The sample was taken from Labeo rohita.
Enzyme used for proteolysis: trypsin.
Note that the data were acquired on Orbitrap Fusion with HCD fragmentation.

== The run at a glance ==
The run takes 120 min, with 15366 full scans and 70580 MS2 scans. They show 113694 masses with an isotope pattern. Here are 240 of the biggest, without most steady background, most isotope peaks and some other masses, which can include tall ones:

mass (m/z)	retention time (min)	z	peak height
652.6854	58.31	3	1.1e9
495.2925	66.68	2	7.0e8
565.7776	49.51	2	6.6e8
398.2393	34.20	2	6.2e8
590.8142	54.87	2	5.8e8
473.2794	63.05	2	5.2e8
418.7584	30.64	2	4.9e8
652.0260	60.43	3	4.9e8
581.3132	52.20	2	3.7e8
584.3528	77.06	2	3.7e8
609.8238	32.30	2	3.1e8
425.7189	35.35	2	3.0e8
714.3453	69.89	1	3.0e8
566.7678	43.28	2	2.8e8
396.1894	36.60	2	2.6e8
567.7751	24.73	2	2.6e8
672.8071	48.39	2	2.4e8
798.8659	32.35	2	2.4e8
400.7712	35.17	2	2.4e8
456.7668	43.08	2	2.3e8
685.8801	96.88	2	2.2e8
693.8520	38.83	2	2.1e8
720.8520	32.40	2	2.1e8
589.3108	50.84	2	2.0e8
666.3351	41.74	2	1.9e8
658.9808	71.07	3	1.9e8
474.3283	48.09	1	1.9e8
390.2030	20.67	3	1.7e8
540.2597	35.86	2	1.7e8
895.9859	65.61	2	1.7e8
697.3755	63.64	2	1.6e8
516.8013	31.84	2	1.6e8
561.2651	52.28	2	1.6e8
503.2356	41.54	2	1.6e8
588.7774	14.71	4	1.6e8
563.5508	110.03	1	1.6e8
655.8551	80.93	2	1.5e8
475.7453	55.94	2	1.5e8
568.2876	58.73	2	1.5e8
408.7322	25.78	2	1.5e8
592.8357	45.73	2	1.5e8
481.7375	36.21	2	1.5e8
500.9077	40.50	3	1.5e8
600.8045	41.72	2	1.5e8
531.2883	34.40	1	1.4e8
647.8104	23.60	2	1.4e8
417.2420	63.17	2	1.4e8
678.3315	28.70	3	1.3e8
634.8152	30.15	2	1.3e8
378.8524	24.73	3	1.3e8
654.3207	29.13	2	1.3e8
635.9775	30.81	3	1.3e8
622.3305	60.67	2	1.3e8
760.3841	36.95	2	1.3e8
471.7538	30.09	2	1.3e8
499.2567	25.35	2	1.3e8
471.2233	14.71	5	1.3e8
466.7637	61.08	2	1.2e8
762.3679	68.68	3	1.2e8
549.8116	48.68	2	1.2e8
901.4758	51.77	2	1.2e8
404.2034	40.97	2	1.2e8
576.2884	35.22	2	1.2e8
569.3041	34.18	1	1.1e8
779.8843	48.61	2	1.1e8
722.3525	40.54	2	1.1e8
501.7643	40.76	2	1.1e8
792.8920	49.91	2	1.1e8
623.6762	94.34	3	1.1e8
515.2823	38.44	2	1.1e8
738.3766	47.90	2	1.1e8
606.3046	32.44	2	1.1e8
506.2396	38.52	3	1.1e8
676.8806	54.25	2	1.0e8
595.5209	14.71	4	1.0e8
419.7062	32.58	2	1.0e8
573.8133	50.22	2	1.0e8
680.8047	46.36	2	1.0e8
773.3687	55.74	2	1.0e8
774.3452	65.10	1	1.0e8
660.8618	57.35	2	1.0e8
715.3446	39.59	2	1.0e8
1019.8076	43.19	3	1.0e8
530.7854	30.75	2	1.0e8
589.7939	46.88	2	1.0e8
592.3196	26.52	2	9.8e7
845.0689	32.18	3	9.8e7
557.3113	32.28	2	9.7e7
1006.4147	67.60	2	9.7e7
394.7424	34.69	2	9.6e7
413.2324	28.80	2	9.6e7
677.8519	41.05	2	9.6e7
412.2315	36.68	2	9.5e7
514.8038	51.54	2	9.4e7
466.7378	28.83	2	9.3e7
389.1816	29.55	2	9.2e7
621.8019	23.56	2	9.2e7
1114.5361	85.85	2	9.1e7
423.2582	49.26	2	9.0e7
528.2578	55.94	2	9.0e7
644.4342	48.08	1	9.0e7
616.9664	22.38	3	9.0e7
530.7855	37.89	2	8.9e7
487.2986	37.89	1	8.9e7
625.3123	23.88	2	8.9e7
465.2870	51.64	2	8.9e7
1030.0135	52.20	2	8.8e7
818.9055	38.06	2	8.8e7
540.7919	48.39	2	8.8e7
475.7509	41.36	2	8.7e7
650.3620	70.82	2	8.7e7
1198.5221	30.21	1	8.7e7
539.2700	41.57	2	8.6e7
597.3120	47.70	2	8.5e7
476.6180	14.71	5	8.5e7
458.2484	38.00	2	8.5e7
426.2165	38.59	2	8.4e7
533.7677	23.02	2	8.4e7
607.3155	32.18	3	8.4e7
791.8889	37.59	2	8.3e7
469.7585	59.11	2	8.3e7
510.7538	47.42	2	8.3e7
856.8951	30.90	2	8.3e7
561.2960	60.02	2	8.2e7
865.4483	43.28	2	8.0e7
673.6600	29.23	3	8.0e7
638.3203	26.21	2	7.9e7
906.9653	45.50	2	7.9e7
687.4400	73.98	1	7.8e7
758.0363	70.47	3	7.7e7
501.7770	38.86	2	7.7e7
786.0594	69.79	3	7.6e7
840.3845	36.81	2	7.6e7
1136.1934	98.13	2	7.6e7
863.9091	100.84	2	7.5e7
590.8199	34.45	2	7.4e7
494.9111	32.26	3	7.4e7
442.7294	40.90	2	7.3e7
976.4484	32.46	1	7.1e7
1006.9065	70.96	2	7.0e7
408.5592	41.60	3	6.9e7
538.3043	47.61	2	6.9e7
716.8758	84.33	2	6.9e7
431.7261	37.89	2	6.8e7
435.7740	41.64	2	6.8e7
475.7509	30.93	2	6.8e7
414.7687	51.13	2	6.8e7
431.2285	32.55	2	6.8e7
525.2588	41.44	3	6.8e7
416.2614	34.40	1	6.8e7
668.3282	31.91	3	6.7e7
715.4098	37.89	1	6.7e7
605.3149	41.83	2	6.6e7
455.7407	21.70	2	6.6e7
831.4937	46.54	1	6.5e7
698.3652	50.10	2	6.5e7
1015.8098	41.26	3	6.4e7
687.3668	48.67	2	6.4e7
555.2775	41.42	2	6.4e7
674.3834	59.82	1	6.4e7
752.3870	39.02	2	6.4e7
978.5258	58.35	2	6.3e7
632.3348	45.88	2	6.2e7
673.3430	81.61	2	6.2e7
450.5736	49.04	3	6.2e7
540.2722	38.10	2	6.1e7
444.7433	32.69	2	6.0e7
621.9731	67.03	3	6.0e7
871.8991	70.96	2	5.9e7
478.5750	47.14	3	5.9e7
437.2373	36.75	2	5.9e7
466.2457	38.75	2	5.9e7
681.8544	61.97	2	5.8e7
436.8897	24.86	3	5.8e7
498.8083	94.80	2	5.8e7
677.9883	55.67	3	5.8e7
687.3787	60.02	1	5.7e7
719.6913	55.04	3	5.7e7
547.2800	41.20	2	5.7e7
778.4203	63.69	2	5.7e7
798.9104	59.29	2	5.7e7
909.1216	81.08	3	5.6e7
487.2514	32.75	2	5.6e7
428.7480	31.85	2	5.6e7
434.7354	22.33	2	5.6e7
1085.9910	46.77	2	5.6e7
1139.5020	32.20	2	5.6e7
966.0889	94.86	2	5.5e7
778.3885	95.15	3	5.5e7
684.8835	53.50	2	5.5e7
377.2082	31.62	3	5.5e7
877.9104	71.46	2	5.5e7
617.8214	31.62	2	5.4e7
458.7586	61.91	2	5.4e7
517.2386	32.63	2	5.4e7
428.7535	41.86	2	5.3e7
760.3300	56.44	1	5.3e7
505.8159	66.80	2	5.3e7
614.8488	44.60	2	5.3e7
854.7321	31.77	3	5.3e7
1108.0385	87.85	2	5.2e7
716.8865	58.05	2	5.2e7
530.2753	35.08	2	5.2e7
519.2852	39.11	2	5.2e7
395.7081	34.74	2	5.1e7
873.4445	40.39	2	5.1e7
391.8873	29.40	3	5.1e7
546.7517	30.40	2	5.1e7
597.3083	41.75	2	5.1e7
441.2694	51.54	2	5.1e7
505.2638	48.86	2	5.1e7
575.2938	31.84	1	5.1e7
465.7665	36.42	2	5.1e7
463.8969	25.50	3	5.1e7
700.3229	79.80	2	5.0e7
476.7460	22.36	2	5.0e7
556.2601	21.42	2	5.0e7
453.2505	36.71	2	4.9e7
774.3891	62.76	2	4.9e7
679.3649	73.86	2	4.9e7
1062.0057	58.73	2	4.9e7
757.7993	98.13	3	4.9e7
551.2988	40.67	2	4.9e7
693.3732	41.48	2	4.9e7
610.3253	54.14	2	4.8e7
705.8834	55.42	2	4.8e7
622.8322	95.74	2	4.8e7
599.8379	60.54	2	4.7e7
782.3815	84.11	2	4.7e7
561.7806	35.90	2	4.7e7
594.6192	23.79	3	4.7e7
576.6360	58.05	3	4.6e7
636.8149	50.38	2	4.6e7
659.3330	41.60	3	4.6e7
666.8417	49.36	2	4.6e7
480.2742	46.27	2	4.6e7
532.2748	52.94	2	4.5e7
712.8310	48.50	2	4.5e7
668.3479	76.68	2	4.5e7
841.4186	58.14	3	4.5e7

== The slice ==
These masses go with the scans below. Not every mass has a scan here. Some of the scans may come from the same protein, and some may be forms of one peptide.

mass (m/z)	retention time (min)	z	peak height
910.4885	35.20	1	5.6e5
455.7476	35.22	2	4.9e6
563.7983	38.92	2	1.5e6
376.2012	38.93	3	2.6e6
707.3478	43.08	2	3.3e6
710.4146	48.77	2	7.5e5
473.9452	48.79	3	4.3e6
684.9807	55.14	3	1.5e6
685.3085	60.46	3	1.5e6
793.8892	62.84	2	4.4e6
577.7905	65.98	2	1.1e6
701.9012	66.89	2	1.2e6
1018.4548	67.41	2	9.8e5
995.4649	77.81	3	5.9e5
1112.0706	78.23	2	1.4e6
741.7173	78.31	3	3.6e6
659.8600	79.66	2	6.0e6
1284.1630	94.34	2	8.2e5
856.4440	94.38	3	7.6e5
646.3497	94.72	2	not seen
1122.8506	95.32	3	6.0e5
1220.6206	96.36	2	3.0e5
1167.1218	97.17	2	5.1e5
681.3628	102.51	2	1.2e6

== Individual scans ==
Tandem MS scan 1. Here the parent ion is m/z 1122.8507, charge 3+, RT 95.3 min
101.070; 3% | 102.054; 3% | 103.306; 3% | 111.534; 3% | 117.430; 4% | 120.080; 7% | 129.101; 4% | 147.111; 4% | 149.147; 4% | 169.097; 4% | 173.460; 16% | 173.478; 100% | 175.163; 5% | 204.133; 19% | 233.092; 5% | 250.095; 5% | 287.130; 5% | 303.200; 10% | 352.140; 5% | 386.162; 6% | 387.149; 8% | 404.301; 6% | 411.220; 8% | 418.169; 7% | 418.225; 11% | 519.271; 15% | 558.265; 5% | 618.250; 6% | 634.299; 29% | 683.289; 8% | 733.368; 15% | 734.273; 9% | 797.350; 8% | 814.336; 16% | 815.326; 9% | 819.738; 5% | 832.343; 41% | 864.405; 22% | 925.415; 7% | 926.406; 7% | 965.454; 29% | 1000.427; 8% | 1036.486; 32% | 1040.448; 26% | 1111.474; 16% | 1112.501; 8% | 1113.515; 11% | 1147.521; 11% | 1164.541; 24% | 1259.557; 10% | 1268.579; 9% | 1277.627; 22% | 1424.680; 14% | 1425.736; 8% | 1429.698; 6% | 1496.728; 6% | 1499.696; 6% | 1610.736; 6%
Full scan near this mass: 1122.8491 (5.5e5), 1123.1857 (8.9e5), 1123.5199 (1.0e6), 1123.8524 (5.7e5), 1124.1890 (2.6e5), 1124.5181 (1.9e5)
Explained peaks:
| m/z | ion |
|---|---|
| 101.07 | immonium Q |
| 102.05 | immonium E |
| 120.08 | immonium F |
| 129.10 | y1-H2O |
| 147.11 | y1 |
| 169.10 | internal-PA |
| 204.13 | y2 |
| 233.09 | b2 |
| 287.13 | internal-TGQ |
| 303.20 | y3 |
| 386.16 | internal-QEQ |
| 387.15 | internal-EEQ |
| 411.22 | internal-PALE |
| 418.17 | b4 |
| 418.23 | y4 |
| 519.27 | y5 |
| 618.25 | b6 |
| 634.30 | y6 |
| 733.37 | y7 |
| 814.34 | b8-H2O |
| 815.33 | b8-NH3 |
| 832.34 | b8 |
| 864.41 | y8 |
| 925.42 | y17-H2O++ |
| 965.45 | y9 |
| 1000.43 | b10 |
| 1036.49 | y10 |
| 1113.52 | b11 |
| 1147.52 | y11-NH3 |
| 1164.54 | y11 |
| 1277.63 | y12 |
| 1424.68 | y13 |
What it could be:
1. MTGQAEDVPALEEQEQDAFLQATMVDTDVGK | 0.99

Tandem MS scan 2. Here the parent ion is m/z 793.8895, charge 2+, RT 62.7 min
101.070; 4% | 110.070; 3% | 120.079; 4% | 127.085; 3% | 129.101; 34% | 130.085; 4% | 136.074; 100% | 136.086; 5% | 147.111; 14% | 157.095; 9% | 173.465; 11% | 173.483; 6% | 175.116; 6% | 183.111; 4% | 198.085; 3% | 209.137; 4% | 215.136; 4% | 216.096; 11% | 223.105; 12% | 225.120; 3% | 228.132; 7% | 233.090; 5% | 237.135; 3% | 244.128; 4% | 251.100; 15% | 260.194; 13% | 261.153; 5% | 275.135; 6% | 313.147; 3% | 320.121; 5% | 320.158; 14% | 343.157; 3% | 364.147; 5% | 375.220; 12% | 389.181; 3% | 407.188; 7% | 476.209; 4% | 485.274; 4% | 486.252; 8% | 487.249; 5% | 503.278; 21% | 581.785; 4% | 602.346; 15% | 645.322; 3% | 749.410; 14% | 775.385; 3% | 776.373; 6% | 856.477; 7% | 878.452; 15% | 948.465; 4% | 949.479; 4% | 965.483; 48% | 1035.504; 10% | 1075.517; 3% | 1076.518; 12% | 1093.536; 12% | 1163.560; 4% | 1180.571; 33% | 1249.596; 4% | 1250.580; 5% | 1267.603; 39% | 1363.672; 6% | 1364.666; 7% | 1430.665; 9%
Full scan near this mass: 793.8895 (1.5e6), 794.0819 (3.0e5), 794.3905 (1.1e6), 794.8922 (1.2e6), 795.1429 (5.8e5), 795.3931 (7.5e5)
Explained peaks:
| m/z | ion |
|---|---|
| 101.07 | immonium Q |
| 120.08 | immonium F |
| 129.10 | a2 |
| 130.09 | y1-NH3 |
| 136.07 | immonium Y |
| 147.11 | y1 |
| 157.10 | b2 |
| 198.09 | internal-SQ-H2O |
| 216.10 | internal-SQ |
| 223.11 | internal-YS-CO |
| 228.13 | internal-VQ |
| 233.09 | internal-YS-H2O |
| 251.10 | internal-YS |
| 260.19 | y2 |
| 320.16 | b3 |
| 343.16 | internal-VQD |
| 364.15 | internal-SEF |
| 375.22 | y3 |
| 389.18 | b4-H2O |
| 407.19 | b4 |
| 476.21 | b5-H2O |
| 486.25 | y4-NH3 |
| 503.28 | y4 |
| 581.79 | y10-H2O++ |
| 602.35 | y5 |
| 749.41 | y6 |
| 878.45 | y7 |
| 948.47 | y8-NH3 |
| 965.48 | y8 |
| 1076.52 | y9-NH3 |
| 1093.54 | y9 |
| 1180.57 | y10 |
| 1249.60 | y11-H2O |
| 1250.58 | y11-NH3 |
| 1267.60 | y11 |
| 1430.67 | y12 |
What it could be:
1. GVYSSQSEFVQDLK | 0.99

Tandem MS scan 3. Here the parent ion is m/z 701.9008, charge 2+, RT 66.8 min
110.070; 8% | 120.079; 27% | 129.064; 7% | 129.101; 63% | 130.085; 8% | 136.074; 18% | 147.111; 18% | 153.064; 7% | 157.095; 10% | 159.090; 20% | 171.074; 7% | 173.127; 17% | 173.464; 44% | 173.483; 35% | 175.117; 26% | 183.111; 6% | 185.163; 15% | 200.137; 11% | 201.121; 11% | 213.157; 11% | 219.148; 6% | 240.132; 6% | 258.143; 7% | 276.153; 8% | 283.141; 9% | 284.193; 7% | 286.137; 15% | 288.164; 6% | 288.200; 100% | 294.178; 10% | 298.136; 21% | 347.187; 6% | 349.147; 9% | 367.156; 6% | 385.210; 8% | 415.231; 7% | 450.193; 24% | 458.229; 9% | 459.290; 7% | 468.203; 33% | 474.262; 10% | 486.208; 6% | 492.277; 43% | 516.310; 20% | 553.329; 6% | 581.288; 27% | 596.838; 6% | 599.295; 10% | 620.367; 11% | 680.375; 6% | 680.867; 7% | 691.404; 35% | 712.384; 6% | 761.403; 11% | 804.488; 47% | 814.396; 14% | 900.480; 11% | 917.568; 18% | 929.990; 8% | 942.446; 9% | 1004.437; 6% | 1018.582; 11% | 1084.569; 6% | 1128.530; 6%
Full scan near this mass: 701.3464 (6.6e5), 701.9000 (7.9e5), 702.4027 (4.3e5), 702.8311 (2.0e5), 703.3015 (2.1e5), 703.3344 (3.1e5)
Explained peaks:
| m/z | ion |
|---|---|
| 120.08 | immonium F |
| 129.10 | y1-H2O |
| 130.09 | y1-NH3 |
| 147.11 | y1 |
| 183.11 | a2 |
| 294.18 | y2 |
| 298.14 | b3 |
| 367.16 | b4-H2O |
| 459.29 | y8++ |
| 468.20 | b5-H2O |
| 474.26 | y4-H2O |
| 486.21 | b5 |
| 492.28 | y4 |
| 553.33 | y10++ |
| 581.29 | b6-H2O |
| 596.84 | y11++ |
| 599.30 | b6 |
| 620.37 | y5 |
| 691.40 | y6 |
| 712.38 | b7 |
| 804.49 | y7 |
| 917.57 | y8 |
What it could be:
1. [-17.0265]-QVSSTLLAKPTFK | 0.99

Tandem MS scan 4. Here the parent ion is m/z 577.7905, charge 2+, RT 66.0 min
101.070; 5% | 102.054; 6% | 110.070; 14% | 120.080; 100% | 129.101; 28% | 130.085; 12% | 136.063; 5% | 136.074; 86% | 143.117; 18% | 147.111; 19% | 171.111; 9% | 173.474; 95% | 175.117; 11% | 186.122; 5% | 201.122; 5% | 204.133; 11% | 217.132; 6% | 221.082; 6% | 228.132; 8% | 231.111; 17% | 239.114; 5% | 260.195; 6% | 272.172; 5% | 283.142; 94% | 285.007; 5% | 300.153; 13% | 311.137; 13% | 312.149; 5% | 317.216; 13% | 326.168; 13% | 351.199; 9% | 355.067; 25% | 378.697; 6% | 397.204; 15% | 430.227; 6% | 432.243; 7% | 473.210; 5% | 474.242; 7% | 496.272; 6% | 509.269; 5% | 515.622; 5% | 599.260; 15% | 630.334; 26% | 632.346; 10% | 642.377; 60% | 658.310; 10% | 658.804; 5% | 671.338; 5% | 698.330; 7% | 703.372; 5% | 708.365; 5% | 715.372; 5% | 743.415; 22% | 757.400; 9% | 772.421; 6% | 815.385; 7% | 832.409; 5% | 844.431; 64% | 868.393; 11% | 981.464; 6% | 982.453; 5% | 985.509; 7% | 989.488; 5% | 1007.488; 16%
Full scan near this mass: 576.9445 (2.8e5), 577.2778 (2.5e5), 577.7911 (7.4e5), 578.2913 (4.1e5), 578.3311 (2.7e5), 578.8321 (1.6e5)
Explained peaks:
| m/z | ion |
|---|---|
| 120.08 | immonium F |
| 129.10 | y1-H2O |
| 130.09 | y1-NH3 |
| 136.07 | immonium Y |
| 147.11 | y1 |
| 283.14 | a2 |
| 311.14 | b2 |
| 317.22 | y3 |
| 326.17 | internal-DPL |
| 397.20 | internal-PLDA |
| 432.24 | y4 |
| 496.27 | internal-PLDAV |
| 642.38 | y6 |
| 757.40 | y7 |
| 844.43 | y8 |
| 989.49 | y9-H2O |
| 1007.49 | y9 |
What it could be:
1. FYSDPLDAVK | 0.99
Probable co-eluting peptide: VAEILGVAPMR, charge 2, m/z 578.33; its peaks: b2 171.11, y1 175.12, b3 300.15, y4 474.24, y6 630.33, y7 743.42

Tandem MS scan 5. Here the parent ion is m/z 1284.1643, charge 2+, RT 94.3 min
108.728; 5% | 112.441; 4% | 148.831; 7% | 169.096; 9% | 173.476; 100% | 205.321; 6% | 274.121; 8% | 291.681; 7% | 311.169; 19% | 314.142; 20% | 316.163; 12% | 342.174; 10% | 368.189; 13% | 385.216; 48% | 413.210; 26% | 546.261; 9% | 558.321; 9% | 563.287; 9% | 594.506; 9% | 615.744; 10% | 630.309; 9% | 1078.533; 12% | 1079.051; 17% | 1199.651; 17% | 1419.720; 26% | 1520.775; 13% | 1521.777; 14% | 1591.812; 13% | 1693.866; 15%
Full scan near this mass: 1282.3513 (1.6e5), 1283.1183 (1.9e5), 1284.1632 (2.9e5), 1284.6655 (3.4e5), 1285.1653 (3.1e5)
Explained peaks:
| m/z | ion |
|---|---|
| 314.14 | b5 |
| 316.16 | internal-PAF |
| 385.22 | a6 |
| 413.21 | b6 |
| 558.32 | y6 |
| 563.29 | b8-H2O |
| 1199.65 | y12 |
| 1419.72 | y14 |
| 1520.78 | y15 |
| 1521.78 | y15 M+1 |
| 1591.81 | y16 |
What it could be:
1. AGGAGVPAFFTATGYGTLIQEGGSPIK | 0.90

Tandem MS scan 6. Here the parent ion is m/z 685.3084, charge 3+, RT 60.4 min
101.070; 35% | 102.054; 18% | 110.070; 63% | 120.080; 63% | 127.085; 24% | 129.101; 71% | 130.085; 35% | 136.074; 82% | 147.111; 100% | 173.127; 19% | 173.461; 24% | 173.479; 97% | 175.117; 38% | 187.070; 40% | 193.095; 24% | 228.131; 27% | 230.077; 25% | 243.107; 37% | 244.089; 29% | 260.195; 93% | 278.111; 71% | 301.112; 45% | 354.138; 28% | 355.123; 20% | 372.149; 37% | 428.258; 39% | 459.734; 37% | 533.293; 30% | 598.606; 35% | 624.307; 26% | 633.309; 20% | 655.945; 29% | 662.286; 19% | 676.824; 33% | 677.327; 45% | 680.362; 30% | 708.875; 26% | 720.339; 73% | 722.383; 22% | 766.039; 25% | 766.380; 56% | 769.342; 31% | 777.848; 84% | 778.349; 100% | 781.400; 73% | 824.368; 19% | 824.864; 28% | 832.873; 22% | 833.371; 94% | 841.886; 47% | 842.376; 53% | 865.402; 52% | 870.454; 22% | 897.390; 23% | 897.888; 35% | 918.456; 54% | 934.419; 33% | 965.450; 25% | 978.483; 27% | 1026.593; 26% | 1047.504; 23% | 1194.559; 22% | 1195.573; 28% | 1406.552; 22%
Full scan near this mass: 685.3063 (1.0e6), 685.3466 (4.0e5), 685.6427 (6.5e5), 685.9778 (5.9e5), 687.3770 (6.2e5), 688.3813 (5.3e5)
Explained peaks:
| m/z | ion |
|---|---|
| 101.07 | immonium Q |
| 102.05 | immonium E |
| 110.07 | immonium H |
| 120.08 | immonium F |
| 129.10 | y1-H2O |
| 130.09 | y1-NH3 |
| 147.11 | y1 |
| 187.07 | b2 |
| 244.09 | b3 |
| 260.20 | y2 |
| 301.11 | internal-N[+0.9840]GQ |
| 354.14 | b4-H2O |
| 355.12 | b4-NH3 |
| 372.15 | b4 |
| 459.73 | y8++ |
| 533.29 | y5 |
| 624.31 | y11-H2O++ |
| 633.31 | y11++ |
| 676.82 | y12++ |
| 677.33 | y12++ M+1 |
| 680.36 | y6 |
| 720.34 | y13++ |
| 769.34 | y14-NH3++ |
| 777.85 | y14++ |
| 778.35 | y14++ M+1 |
| 781.40 | y7 |
| 832.87 | y15-H2O++ |
| 833.37 | y15-NH3++ |
| 841.89 | y15++ |
| 897.39 | y16-NH3++ |
| 897.89 | y16-NH3++ M+1 |
| 918.46 | y8 |
| 934.42 | y17++ |
| 1047.50 | y9 |
| 1194.56 | y10 |
What it could be:
1. AN[+0.9840]GQQDSSAFEHTFSGEIK | 0.95

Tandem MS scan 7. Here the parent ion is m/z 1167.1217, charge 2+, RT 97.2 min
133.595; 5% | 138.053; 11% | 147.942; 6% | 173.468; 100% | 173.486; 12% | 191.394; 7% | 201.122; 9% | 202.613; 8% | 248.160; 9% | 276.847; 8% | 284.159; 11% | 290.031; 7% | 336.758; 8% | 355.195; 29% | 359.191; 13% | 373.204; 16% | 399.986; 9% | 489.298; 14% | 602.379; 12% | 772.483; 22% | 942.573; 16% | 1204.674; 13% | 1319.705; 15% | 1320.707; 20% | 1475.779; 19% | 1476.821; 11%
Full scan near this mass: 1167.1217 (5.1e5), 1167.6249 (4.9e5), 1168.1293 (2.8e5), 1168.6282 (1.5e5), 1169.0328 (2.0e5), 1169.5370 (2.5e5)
Explained peaks:
| m/z | ion |
|---|---|
| 201.12 | b2 |
| 248.16 | y2 |
| 284.16 | b3-H2O |
| 355.20 | b4-H2O |
| 359.19 | y3-NH3 |
| 373.20 | b4 |
| 489.30 | y4 |
| 602.38 | y5 |
| 772.48 | y7 |
| 1204.67 | y11 |
| 1319.71 | y12 |
| 1320.71 | y12 M+1 |
| 1475.78 | y14 |
What it could be:
1. SLTAVSNNAGVDDFGLGLLLQTK | 0.90

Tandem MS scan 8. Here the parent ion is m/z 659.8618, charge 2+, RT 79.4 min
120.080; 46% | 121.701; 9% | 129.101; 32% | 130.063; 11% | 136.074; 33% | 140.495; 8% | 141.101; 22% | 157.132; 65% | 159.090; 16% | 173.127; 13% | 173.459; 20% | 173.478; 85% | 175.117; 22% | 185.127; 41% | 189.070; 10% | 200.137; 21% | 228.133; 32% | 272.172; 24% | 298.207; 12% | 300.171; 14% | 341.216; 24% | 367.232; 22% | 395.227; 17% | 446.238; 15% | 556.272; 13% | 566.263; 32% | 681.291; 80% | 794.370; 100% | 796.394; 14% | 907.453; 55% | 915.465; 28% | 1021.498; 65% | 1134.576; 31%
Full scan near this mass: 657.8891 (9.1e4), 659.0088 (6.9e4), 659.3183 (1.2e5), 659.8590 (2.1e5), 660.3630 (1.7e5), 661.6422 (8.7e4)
Explained peaks:
| m/z | ion |
|---|---|
| 136.07 | immonium Y |
| 157.13 | a2 |
| 175.12 | y1 |
| 185.13 | b2 |
| 200.14 | internal-LN-CO |
| 228.13 | internal-LN |
| 298.21 | b3 |
| 341.22 | internal-LLN |
| 395.23 | b4-NH3 |
| 566.26 | y4 |
| 681.29 | y5 |
| 794.37 | y6 |
| 907.45 | y7 |
| 1021.50 | y8 |
| 1134.58 | y9 |
What it could be:
1. ALLNLLDNYNR | 0.99

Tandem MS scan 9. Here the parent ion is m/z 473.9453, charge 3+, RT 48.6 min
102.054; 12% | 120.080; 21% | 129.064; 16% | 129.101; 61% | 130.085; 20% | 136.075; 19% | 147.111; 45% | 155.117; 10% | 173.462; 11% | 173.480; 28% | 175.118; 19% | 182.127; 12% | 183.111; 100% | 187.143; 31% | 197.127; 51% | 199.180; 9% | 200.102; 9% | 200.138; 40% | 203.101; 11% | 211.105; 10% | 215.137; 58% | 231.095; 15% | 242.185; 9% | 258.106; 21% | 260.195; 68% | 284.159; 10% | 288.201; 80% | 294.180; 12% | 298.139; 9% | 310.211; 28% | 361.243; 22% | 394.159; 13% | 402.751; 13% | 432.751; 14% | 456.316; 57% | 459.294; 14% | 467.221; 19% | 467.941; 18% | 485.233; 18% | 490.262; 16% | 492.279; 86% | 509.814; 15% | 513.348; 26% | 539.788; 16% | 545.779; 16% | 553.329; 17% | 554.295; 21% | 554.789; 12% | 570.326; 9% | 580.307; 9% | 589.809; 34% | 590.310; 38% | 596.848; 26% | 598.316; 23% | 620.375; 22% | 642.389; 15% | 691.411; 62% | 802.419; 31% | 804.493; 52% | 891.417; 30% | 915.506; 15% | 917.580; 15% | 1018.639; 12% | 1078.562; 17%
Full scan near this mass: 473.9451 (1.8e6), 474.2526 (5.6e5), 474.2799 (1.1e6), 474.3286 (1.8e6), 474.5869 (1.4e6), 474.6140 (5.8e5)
Relative to scan 3, this peptide measures about 17.03 Da heavier. The peaks in common include scan 3's y4, y5, y6, y7, y8, y8++, y10++ and y11++.
Explained peaks:
| m/z | ion |
|---|---|
| 120.08 | immonium F |
| 129.10 | y1-H2O |
| 130.09 | y1-NH3 |
| 147.11 | y1 |
| 200.14 | a2 |
| 211.11 | b2-NH3 |
| 294.18 | y2 |
| 298.14 | b3-NH3 |
| 402.75 | y7++ |
| 459.29 | y8++ |
| 467.94 | precursor-H2O+++ |
| 485.23 | b5-H2O |
| 492.28 | y4 |
| 509.81 | y9++ |
| 553.33 | y10++ |
| 596.85 | y11++ |
| 598.32 | b6-H2O |
| 620.38 | y5 |
| 691.41 | y6 |
| 804.49 | y7 |
| 917.58 | y8 |
What it could be:
1. QVSSTLLAKPTFK | 0.99

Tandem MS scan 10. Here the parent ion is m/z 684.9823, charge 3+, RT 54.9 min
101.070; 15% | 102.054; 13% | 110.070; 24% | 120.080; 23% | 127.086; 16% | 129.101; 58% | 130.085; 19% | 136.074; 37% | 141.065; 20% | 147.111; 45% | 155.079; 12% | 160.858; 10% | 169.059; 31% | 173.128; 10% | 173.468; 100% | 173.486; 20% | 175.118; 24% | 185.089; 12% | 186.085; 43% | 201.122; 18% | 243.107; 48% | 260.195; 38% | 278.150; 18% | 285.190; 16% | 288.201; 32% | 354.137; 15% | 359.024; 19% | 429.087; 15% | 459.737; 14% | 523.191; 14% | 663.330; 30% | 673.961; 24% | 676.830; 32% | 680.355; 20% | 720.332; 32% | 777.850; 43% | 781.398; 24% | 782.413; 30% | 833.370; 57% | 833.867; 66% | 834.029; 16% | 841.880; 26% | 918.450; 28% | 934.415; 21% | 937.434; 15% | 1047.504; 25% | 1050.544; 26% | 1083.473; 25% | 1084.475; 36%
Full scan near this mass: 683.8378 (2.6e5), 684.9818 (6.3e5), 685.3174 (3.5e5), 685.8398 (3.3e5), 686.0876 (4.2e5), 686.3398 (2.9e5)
Against scan 6, this peptide measures about 0.98 Da lighter. The peaks in common include that scan's y8, y8++, y9, y12++, y13++, y14++, y15++ and y17++. Shifted by that mass: that scan's b2 to 186.09, b3 to 243.11.
Explained peaks:
| m/z | ion |
|---|---|
| 101.07 | immonium Q |
| 102.05 | immonium E |
| 110.07 | immonium H |
| 120.08 | immonium F |
| 129.10 | y1-H2O |
| 130.09 | y1-NH3 |
| 147.11 | y1 |
| 169.06 | b2-NH3 |
| 186.09 | b2 |
| 243.11 | b3 |
| 260.20 | y2 |
| 354.14 | b4-NH3 |
| 459.74 | y8++ |
| 663.33 | y6-NH3 |
| 676.83 | y12++ |
| 680.36 | y6 |
| 720.33 | y13++ |
| 777.85 | y14++ |
| 781.40 | y7 |
| 833.37 | y15-NH3++ |
| 833.87 | y15-NH3++ M+1 |
| 841.88 | y15++ |
| 918.45 | y8 |
| 934.42 | y17++ |
| 1047.50 | y9 |
What it could be:
1. ANGQQDSSAFEHTFSGEIK | 0.99

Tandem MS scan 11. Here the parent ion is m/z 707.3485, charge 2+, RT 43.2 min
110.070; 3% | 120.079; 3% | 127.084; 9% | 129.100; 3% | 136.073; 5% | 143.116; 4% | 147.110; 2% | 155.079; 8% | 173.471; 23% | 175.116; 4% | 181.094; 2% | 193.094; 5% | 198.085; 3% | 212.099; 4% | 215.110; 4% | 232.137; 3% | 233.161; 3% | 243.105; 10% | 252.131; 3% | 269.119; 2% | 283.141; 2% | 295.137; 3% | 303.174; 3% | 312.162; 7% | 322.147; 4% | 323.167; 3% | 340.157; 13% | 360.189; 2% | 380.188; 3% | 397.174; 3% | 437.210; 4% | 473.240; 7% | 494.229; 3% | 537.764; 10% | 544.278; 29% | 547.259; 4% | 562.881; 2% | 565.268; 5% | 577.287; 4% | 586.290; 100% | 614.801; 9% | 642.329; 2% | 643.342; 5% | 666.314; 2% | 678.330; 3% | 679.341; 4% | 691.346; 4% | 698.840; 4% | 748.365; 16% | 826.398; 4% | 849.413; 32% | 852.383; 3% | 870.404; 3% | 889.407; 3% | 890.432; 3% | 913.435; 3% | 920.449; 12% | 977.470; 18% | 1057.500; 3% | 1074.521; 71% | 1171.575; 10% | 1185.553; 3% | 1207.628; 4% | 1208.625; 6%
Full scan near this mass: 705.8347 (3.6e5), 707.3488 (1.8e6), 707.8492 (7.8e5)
Explained peaks:
| m/z | ion |
|---|---|
| 136.07 | immonium Y |
| 175.12 | y1 |
| 212.10 | internal-NP |
| 215.11 | a2 |
| 243.11 | b2 |
| 312.16 | a3 |
| 322.15 | b3-H2O |
| 340.16 | b3 |
| 437.21 | b4 |
| 537.76 | y9++ |
| 577.29 | y10-H2O++ |
| 586.29 | y10++ |
| 977.47 | y8 |
| 1057.50 | y9-NH3 |
| 1074.52 | y9 |
| 1171.58 | y10 |
What it could be:
1. QNPPPSRYPSDR | 0.35

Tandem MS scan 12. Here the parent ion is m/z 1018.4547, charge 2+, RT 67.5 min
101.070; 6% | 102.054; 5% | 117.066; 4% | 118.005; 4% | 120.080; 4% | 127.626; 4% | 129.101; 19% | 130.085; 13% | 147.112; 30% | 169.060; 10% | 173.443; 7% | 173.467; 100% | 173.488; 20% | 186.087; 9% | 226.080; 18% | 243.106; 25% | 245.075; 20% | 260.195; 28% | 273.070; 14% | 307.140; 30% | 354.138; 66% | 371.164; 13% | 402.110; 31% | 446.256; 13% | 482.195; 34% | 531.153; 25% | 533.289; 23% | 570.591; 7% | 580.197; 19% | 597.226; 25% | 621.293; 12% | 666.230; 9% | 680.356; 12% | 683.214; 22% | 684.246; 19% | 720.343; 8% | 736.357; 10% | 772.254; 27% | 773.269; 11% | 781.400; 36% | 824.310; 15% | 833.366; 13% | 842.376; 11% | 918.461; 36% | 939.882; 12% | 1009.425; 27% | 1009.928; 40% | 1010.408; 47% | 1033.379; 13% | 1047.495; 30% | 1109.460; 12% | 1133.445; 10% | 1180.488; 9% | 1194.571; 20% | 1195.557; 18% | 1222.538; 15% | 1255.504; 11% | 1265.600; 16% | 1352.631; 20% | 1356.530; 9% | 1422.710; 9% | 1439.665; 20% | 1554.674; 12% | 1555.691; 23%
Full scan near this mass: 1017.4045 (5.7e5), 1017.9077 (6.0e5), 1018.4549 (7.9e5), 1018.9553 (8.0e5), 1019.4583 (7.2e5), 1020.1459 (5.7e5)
Compared with scan 10, this peptide measures about 17.03 Da lighter. Recurring here: that scan's b3, y1, y2, y6, y7, y8, y9 and y13++. Moved by the same mass, divided by the ion's charge: scan 10's y15++ to 833.37.
Explained peaks:
| m/z | ion |
|---|---|
| 101.07 | immonium Q |
| 102.05 | immonium E |
| 120.08 | immonium F |
| 129.10 | y1-H2O |
| 130.09 | y1-NH3 |
| 147.11 | y1 |
| 169.06 | b2-NH3 |
| 186.09 | b2 |
| 226.08 | b3-NH3 |
| 243.11 | b3 |
| 260.20 | y2 |
| 354.14 | b4-NH3 |
| 371.16 | b4 |
| 446.26 | y4 |
| 482.20 | b5 |
| 533.29 | y5 |
| 580.20 | b6-NH3 |
| 597.23 | b6 |
| 680.36 | y6 |
| 684.25 | b7 |
| 720.34 | y13++ |
| 781.40 | y7 |
| 824.31 | b9-H2O |
| 833.37 | y15++ |
| 918.46 | y8 |
| 1009.93 | precursor-NH3++ |
| 1047.50 | y9 |
| 1194.57 | y10 |
| 1265.60 | y11 |
| 1352.63 | y12 |
| 1356.53 | b13 |
| 1439.67 | y13 |
What it could be:
1. ANGQQ[-17.0265]DSSAFEHTFSGEIK | 0.70

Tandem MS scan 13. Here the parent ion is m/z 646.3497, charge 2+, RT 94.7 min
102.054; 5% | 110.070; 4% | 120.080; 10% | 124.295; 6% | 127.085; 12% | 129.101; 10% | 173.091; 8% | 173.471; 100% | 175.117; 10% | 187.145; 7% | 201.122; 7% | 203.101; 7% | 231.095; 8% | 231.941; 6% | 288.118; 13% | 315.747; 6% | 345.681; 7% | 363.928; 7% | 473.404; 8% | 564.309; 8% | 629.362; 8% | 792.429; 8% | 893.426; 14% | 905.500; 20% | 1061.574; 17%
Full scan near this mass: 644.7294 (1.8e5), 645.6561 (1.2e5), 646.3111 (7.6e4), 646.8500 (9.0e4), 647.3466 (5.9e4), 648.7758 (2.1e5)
Explained peaks:
| m/z | ion |
|---|---|
| 102.05 | immonium E |
| 120.08 | immonium F |
| 175.12 | y1 |
| 203.10 | a2 |
| 231.10 | b2 |
| 288.12 | b3 |
| 564.31 | y4 |
| 905.50 | y7 |
What it could be:
1. TEGVLDLFEIR | 0.99

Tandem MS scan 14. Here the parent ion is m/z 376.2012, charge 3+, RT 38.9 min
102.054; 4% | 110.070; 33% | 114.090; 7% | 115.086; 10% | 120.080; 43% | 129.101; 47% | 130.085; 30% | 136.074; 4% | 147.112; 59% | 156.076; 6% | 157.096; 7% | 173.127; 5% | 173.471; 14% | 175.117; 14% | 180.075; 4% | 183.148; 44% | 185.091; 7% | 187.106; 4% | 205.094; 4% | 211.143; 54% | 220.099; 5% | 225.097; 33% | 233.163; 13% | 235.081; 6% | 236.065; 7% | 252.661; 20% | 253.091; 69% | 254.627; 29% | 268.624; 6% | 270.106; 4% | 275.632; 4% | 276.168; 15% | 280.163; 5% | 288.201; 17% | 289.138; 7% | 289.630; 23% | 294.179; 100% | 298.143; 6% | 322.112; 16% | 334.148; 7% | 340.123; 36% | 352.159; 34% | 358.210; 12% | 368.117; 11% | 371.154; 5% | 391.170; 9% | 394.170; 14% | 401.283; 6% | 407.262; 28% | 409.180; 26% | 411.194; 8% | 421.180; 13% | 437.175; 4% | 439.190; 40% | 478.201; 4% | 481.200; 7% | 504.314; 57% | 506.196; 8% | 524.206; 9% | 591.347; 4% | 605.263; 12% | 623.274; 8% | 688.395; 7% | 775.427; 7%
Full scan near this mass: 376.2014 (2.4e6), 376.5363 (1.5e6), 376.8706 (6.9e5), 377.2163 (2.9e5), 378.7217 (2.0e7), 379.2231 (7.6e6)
Explained peaks:
| m/z | ion |
|---|---|
| 110.07 | immonium H |
| 120.08 | immonium F |
| 129.10 | y1-H2O |
| 130.09 | y1-NH3 |
| 147.11 | y1 |
| 157.10 | internal-SP-CO |
| 183.15 | internal-PL-CO |
| 185.09 | internal-SP |
| 187.11 | a2 |
| 211.14 | internal-PL |
| 220.10 | b4++ |
| 225.10 | internal-HS |
| 252.66 | y4++ |
| 253.09 | internal-DH |
| 268.62 | b5++ |
| 276.17 | y2-H2O |
| 294.18 | y2 |
| 322.11 | internal-DHS-H2O |
| 334.15 | b3-H2O |
| 340.12 | internal-DHS |
| 352.16 | b3 |
| 358.21 | internal-PLF |
| 407.26 | y3 |
| 409.18 | internal-HSPS |
| 411.19 | a4 |
| 421.18 | b4-H2O |
| 437.18 | internal-DHSP |
| 439.19 | b4 |
| 504.31 | y4 |
| 591.35 | y5 |
| 605.26 | b6-H2O |
| 623.27 | b6 |
| 688.40 | y6 |
| 775.43 | y7 |
What it could be:
1. VDHSPSPLFK | 0.99

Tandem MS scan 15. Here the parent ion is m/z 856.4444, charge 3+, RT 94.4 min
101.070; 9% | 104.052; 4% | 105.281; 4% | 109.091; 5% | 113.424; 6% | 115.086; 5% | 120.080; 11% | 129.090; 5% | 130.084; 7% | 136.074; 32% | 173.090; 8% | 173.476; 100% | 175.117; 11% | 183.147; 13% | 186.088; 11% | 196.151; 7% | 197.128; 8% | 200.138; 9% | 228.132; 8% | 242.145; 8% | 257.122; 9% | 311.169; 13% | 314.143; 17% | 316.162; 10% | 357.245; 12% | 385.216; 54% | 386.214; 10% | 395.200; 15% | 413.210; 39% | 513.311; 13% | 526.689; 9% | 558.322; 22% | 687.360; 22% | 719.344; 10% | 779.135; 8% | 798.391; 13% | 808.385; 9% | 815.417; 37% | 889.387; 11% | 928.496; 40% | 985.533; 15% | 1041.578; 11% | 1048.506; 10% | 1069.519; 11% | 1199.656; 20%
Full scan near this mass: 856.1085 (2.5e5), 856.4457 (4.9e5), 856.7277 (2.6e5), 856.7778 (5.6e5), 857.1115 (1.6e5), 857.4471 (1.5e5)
The same neutral mass as scan 5, in a different charge state and at about the same time. The peaks in common include that scan's b5, b6, y6 and y12.
Explained peaks:
| m/z | ion |
|---|---|
| 101.07 | a2 |
| 120.08 | immonium F |
| 130.08 | y1-NH3 |
| 136.07 | immonium Y |
| 173.09 | internal-TA |
| 186.09 | b3 |
| 197.13 | internal-VP |
| 228.13 | internal-AGV |
| 242.15 | y5-H2O++ |
| 257.12 | b4 |
| 314.14 | b5 |
| 316.16 | internal-PAF |
| 357.25 | y3 |
| 385.22 | a6 |
| 395.20 | b6-H2O |
| 413.21 | b6 |
| 558.32 | y6 |
| 687.36 | y7 |
| 798.39 | y8-NH3 |
| 815.42 | y8 |
| 928.50 | y9 |
| 1041.58 | y10 |
| 1069.52 | y21-NH3++ |
| 1199.66 | y12 |
What it could be:
1. AGGAGVPAFFTATGYGTLIQEGGSPIK | 0.90

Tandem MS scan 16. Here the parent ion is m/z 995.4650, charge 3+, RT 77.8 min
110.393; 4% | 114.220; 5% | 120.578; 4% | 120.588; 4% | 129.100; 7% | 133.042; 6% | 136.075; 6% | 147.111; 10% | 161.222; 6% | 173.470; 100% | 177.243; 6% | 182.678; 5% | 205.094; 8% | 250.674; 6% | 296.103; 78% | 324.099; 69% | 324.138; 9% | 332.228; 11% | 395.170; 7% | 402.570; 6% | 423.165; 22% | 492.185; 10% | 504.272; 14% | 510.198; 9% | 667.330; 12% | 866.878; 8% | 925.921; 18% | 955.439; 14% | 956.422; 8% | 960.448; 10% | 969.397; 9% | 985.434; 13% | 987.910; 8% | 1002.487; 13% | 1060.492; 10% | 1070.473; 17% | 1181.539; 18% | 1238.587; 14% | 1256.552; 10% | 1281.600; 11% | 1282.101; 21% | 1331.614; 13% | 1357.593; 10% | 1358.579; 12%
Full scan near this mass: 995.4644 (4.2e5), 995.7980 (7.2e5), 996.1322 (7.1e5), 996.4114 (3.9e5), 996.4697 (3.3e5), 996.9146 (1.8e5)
Explained peaks:
| m/z | ion |
|---|---|
| 129.10 | y1-H2O |
| 133.04 | a1 |
| 136.08 | immonium Y |
| 147.11 | y1 |
| 296.10 | a2 |
| 324.10 | b2 |
| 332.23 | y3 |
| 395.17 | a3 |
| 423.17 | b3 |
| 492.19 | b4-H2O |
| 504.27 | y5 |
| 510.20 | b4 |
| 667.33 | y6 |
| 866.88 | y15-NH3++ |
| 955.44 | y9 |
| 960.45 | y17++ |
| 1060.49 | y19++ |
| 1070.47 | y10 |
| 1181.54 | y22++ |
| 1256.55 | y11 |
| 1281.60 | y24++ |
| 1282.10 | y24++ M+1 |
| 1357.59 | y12 |
What it could be:
1. C[+57.0215]YVSLGGQSLGIQTYTWDNSSYGDGKK | 0.99

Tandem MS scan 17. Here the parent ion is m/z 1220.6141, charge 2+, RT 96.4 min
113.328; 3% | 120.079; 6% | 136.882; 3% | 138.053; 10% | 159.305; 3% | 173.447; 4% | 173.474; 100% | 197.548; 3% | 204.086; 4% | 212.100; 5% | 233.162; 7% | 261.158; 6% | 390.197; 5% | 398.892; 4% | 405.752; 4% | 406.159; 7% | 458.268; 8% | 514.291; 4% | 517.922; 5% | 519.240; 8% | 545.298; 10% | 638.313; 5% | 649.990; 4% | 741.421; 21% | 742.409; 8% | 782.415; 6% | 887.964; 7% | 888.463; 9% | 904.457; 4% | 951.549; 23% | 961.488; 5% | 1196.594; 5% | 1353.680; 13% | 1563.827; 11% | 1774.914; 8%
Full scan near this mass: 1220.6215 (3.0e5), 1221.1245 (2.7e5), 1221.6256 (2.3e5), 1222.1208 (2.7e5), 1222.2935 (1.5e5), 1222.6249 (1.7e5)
Explained peaks:
| m/z | ion |
|---|---|
| 120.08 | immonium F |
| 212.10 | internal-PN |
| 233.16 | a2 |
| 261.16 | b2 |
| 390.20 | b3 |
| 406.16 | internal-EEF |
| 458.27 | y4 |
| 519.24 | b4 |
| 545.30 | y5 |
| 741.42 | y7 |
| 782.42 | y15++ |
| 887.96 | y17++ |
| 888.46 | y17++ M+1 |
| 951.55 | y9 |
| 961.49 | y18++ |
| 1353.68 | y13 |
| 1563.83 | y15 |
| 1774.91 | y17 |
What it could be:
1. FLEEFPNPLGTEDPLPVSPVSR | 0.90

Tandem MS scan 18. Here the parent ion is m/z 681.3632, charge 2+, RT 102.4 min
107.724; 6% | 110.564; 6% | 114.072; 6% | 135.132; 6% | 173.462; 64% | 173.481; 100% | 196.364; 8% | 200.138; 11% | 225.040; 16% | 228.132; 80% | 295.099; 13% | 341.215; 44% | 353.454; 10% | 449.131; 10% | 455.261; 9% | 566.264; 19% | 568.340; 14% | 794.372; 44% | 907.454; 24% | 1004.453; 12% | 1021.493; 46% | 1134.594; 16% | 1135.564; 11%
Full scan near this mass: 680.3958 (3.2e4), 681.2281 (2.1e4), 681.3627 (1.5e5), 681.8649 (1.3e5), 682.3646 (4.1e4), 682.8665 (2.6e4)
Relative to scan 8, this peptide measures about 43.00 Da heavier. Recurring here: scan 8's y4, y6, y7 and y8. Moved by the same mass: that scan's b2 to 228.13, b3 to 341.22.
Explained peaks:
| m/z | ion |
|---|---|
| 200.14 | a2 |
| 228.13 | b2 |
| 341.22 | b3 |
| 455.26 | b4 |
| 566.26 | y4 |
| 568.34 | b5 |
| 794.37 | y6 |
| 907.45 | y7 |
| 1021.49 | y8 |
What it could be:
1. [+43.0058]-ALLNLLDNYNR | 0.90

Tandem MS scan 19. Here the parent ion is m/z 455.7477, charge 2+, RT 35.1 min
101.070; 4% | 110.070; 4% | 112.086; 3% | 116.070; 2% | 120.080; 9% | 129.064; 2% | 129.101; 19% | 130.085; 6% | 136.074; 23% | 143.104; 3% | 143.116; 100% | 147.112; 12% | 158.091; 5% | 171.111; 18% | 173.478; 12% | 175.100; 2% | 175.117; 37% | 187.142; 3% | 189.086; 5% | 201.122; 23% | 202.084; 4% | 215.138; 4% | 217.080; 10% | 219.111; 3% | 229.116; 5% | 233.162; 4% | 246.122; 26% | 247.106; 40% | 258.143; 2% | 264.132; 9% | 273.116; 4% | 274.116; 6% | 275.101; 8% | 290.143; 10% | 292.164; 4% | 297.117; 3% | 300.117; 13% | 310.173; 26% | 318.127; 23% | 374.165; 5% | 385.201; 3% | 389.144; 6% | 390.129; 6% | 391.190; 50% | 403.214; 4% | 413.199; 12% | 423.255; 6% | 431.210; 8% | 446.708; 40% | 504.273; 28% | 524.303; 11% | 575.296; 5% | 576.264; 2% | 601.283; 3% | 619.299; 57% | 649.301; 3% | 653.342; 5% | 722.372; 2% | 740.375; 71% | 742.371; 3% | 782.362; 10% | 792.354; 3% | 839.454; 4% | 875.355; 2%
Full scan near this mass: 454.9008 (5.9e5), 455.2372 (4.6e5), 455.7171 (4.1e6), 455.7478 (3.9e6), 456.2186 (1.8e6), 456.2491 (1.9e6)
Explained peaks:
| m/z | ion |
|---|---|
| 129.10 | y1-H2O |
| 130.09 | y1-NH3 |
| 136.07 | immonium Y |
| 143.12 | a2 |
| 147.11 | y1 |
| 171.11 | b2 |
| 258.14 | b3 |
| 292.16 | y2-H2O |
| 300.12 | internal-SET-H2O |
| 310.17 | y2 |
| 318.13 | internal-SET |
| 423.26 | y3 |
| 431.21 | internal-SETL |
| 524.30 | y4 |
| 653.34 | y5 |
| 722.37 | y6-H2O |
| 740.38 | y6 |
What it could be:
1. AVSETLYK | 0.99
Probable co-eluting peptide: QYDITDR, charge 2, m/z 455.72; its peaks: y1 175.12, y2 290.14, y3 391.19, y4 504.27, y5 619.30, y6 782.36

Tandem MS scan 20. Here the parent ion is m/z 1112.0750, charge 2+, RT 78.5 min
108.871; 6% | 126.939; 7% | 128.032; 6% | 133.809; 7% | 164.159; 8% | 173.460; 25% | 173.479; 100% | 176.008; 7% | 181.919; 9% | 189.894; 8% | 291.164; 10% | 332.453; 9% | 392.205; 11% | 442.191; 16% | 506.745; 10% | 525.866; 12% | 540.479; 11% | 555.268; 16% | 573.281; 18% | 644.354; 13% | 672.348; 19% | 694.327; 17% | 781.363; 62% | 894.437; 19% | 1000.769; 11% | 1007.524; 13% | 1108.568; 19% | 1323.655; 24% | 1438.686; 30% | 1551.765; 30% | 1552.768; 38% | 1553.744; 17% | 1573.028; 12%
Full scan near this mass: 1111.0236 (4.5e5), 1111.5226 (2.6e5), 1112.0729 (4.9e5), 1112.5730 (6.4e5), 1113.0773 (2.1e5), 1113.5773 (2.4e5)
Explained peaks:
| m/z | ion |
|---|---|
| 291.16 | y3 |
| 392.21 | y4 |
| 442.19 | b5-H2O |
| 555.27 | b6-H2O |
| 573.28 | b6 |
| 644.35 | a7 |
| 672.35 | b7 |
| 694.33 | y7 |
| 781.36 | y8 |
| 894.44 | y9 |
| 1007.52 | y10 |
| 1108.57 | y11 |
| 1323.66 | y13 |
| 1438.69 | y14 |
| 1551.77 | y15 |
| 1552.77 | y15 M+1 |
What it could be:
1. ATASELVIDSQTLISSSQTGSK | 0.90

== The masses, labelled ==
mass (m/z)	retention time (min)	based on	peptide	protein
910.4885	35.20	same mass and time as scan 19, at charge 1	AVSETLYK	Uridylate-specific endoribonuclease (A0A498L5V8)
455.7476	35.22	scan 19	AVSETLYK	Uridylate-specific endoribonuclease (A0A498L5V8)
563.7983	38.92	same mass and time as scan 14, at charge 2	VDHSPSPLFK	Uridylate-specific endoribonuclease (A0A498L5V8)
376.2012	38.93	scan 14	VDHSPSPLFK	Uridylate-specific endoribonuclease (A0A498L5V8)
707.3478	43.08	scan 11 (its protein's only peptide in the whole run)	QNPPPSRYPSDR (only a guess)	Gypsy retrotransposon integrase-like protein 1 (A0ABQ8LYV2), if the peptide is right (rests on one peptide)
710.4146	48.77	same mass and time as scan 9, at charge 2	QVSSTLLAKPTFK	Uridylate-specific endoribonuclease (A0A498L5V8)
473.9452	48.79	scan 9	QVSSTLLAKPTFK	Uridylate-specific endoribonuclease (A0A498L5V8)
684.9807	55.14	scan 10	ANGQQDSSAFEHTFSGEIK	Uridylate-specific endoribonuclease (A0A498L5V8)
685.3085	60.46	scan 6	AN[+0.9840]GQQDSSAFEHTFSGEIK	Uridylate-specific endoribonuclease (A0A498L5V8)
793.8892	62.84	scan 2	GVYSSQSEFVQDLK	Uridylate-specific endoribonuclease (A0A498L5V8)
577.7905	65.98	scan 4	FYSDPLDAVK	Succinyl-CoA:3-ketoacid-coenzyme A transferase (A0A498MG85)
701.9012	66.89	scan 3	[-17.0265]-QVSSTLLAKPTFK	Uridylate-specific endoribonuclease (A0A498L5V8)
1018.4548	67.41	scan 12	ANGQQ[-17.0265]DSSAFEHTFSGEIK (uncertain)	Uridylate-specific endoribonuclease (A0A498L5V8), if the peptide is right
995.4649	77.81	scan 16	C[+57.0215]YVSLGGQSLGIQTYTWDNSSYGDGKK	Uridylate-specific endoribonuclease (A0A498L5V8)
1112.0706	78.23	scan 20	ATASELVIDSQTLISSSQTGSK	Uridylate-specific endoribonuclease (A0A498L5V8)
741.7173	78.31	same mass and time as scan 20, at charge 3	ATASELVIDSQTLISSSQTGSK	Uridylate-specific endoribonuclease (A0A498L5V8)
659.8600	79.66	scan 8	ALLNLLDNYNR	Uridylate-specific endoribonuclease (A0A498L5V8)
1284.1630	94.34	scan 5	AGGAGVPAFFTATGYGTLIQEGGSPIK	Succinyl-CoA:3-ketoacid-coenzyme A transferase (A0A498MG85)
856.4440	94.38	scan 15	AGGAGVPAFFTATGYGTLIQEGGSPIK	Succinyl-CoA:3-ketoacid-coenzyme A transferase (A0A498MG85)
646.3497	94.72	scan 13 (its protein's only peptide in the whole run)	TEGVLDLFEIR	1-phosphatidylinositol 4,5-bisphosphate phosphodiesterase gamma (A0A498N7Z4) (rests on one peptide)
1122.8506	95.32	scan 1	MTGQAEDVPALEEQEQDAFLQATMVDTDVGK	Uridylate-specific endoribonuclease (A0A498L5V8)
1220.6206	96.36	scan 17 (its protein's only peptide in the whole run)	FLEEFPNPLGTEDPLPVSPVSR	Protein phosphatase 1E (A0A498LFN2) (rests on one peptide)
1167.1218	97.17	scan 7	SLTAVSNNAGVDDFGLGLLLQTK	Succinyl-CoA:3-ketoacid-coenzyme A transferase (A0A498MG85)
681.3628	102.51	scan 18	[+43.0058]-ALLNLLDNYNR	Uridylate-specific endoribonuclease (A0A498L5V8)

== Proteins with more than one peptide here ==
- Scans 1, 2, 3, 6, 8, 9, 10, 14, 16, 18, 19 and 20: 9 peptides of Uridylate-specific endoribonuclease (ROHU_011728, A0A498L5V8). These scans cover residues 85-92, 98-184, 194-207, 217-235 and 316-342 of its 352 residues. Scan 12 may belong here too.
- Scans 4, 5, 7 and 15: 3 peptides of Succinyl-CoA:3-ketoacid-coenzyme A transferase (ROHU_026230, A0A498MG85). These scans cover residues 49-58, 91-113 and 154-180 of its 512 residues.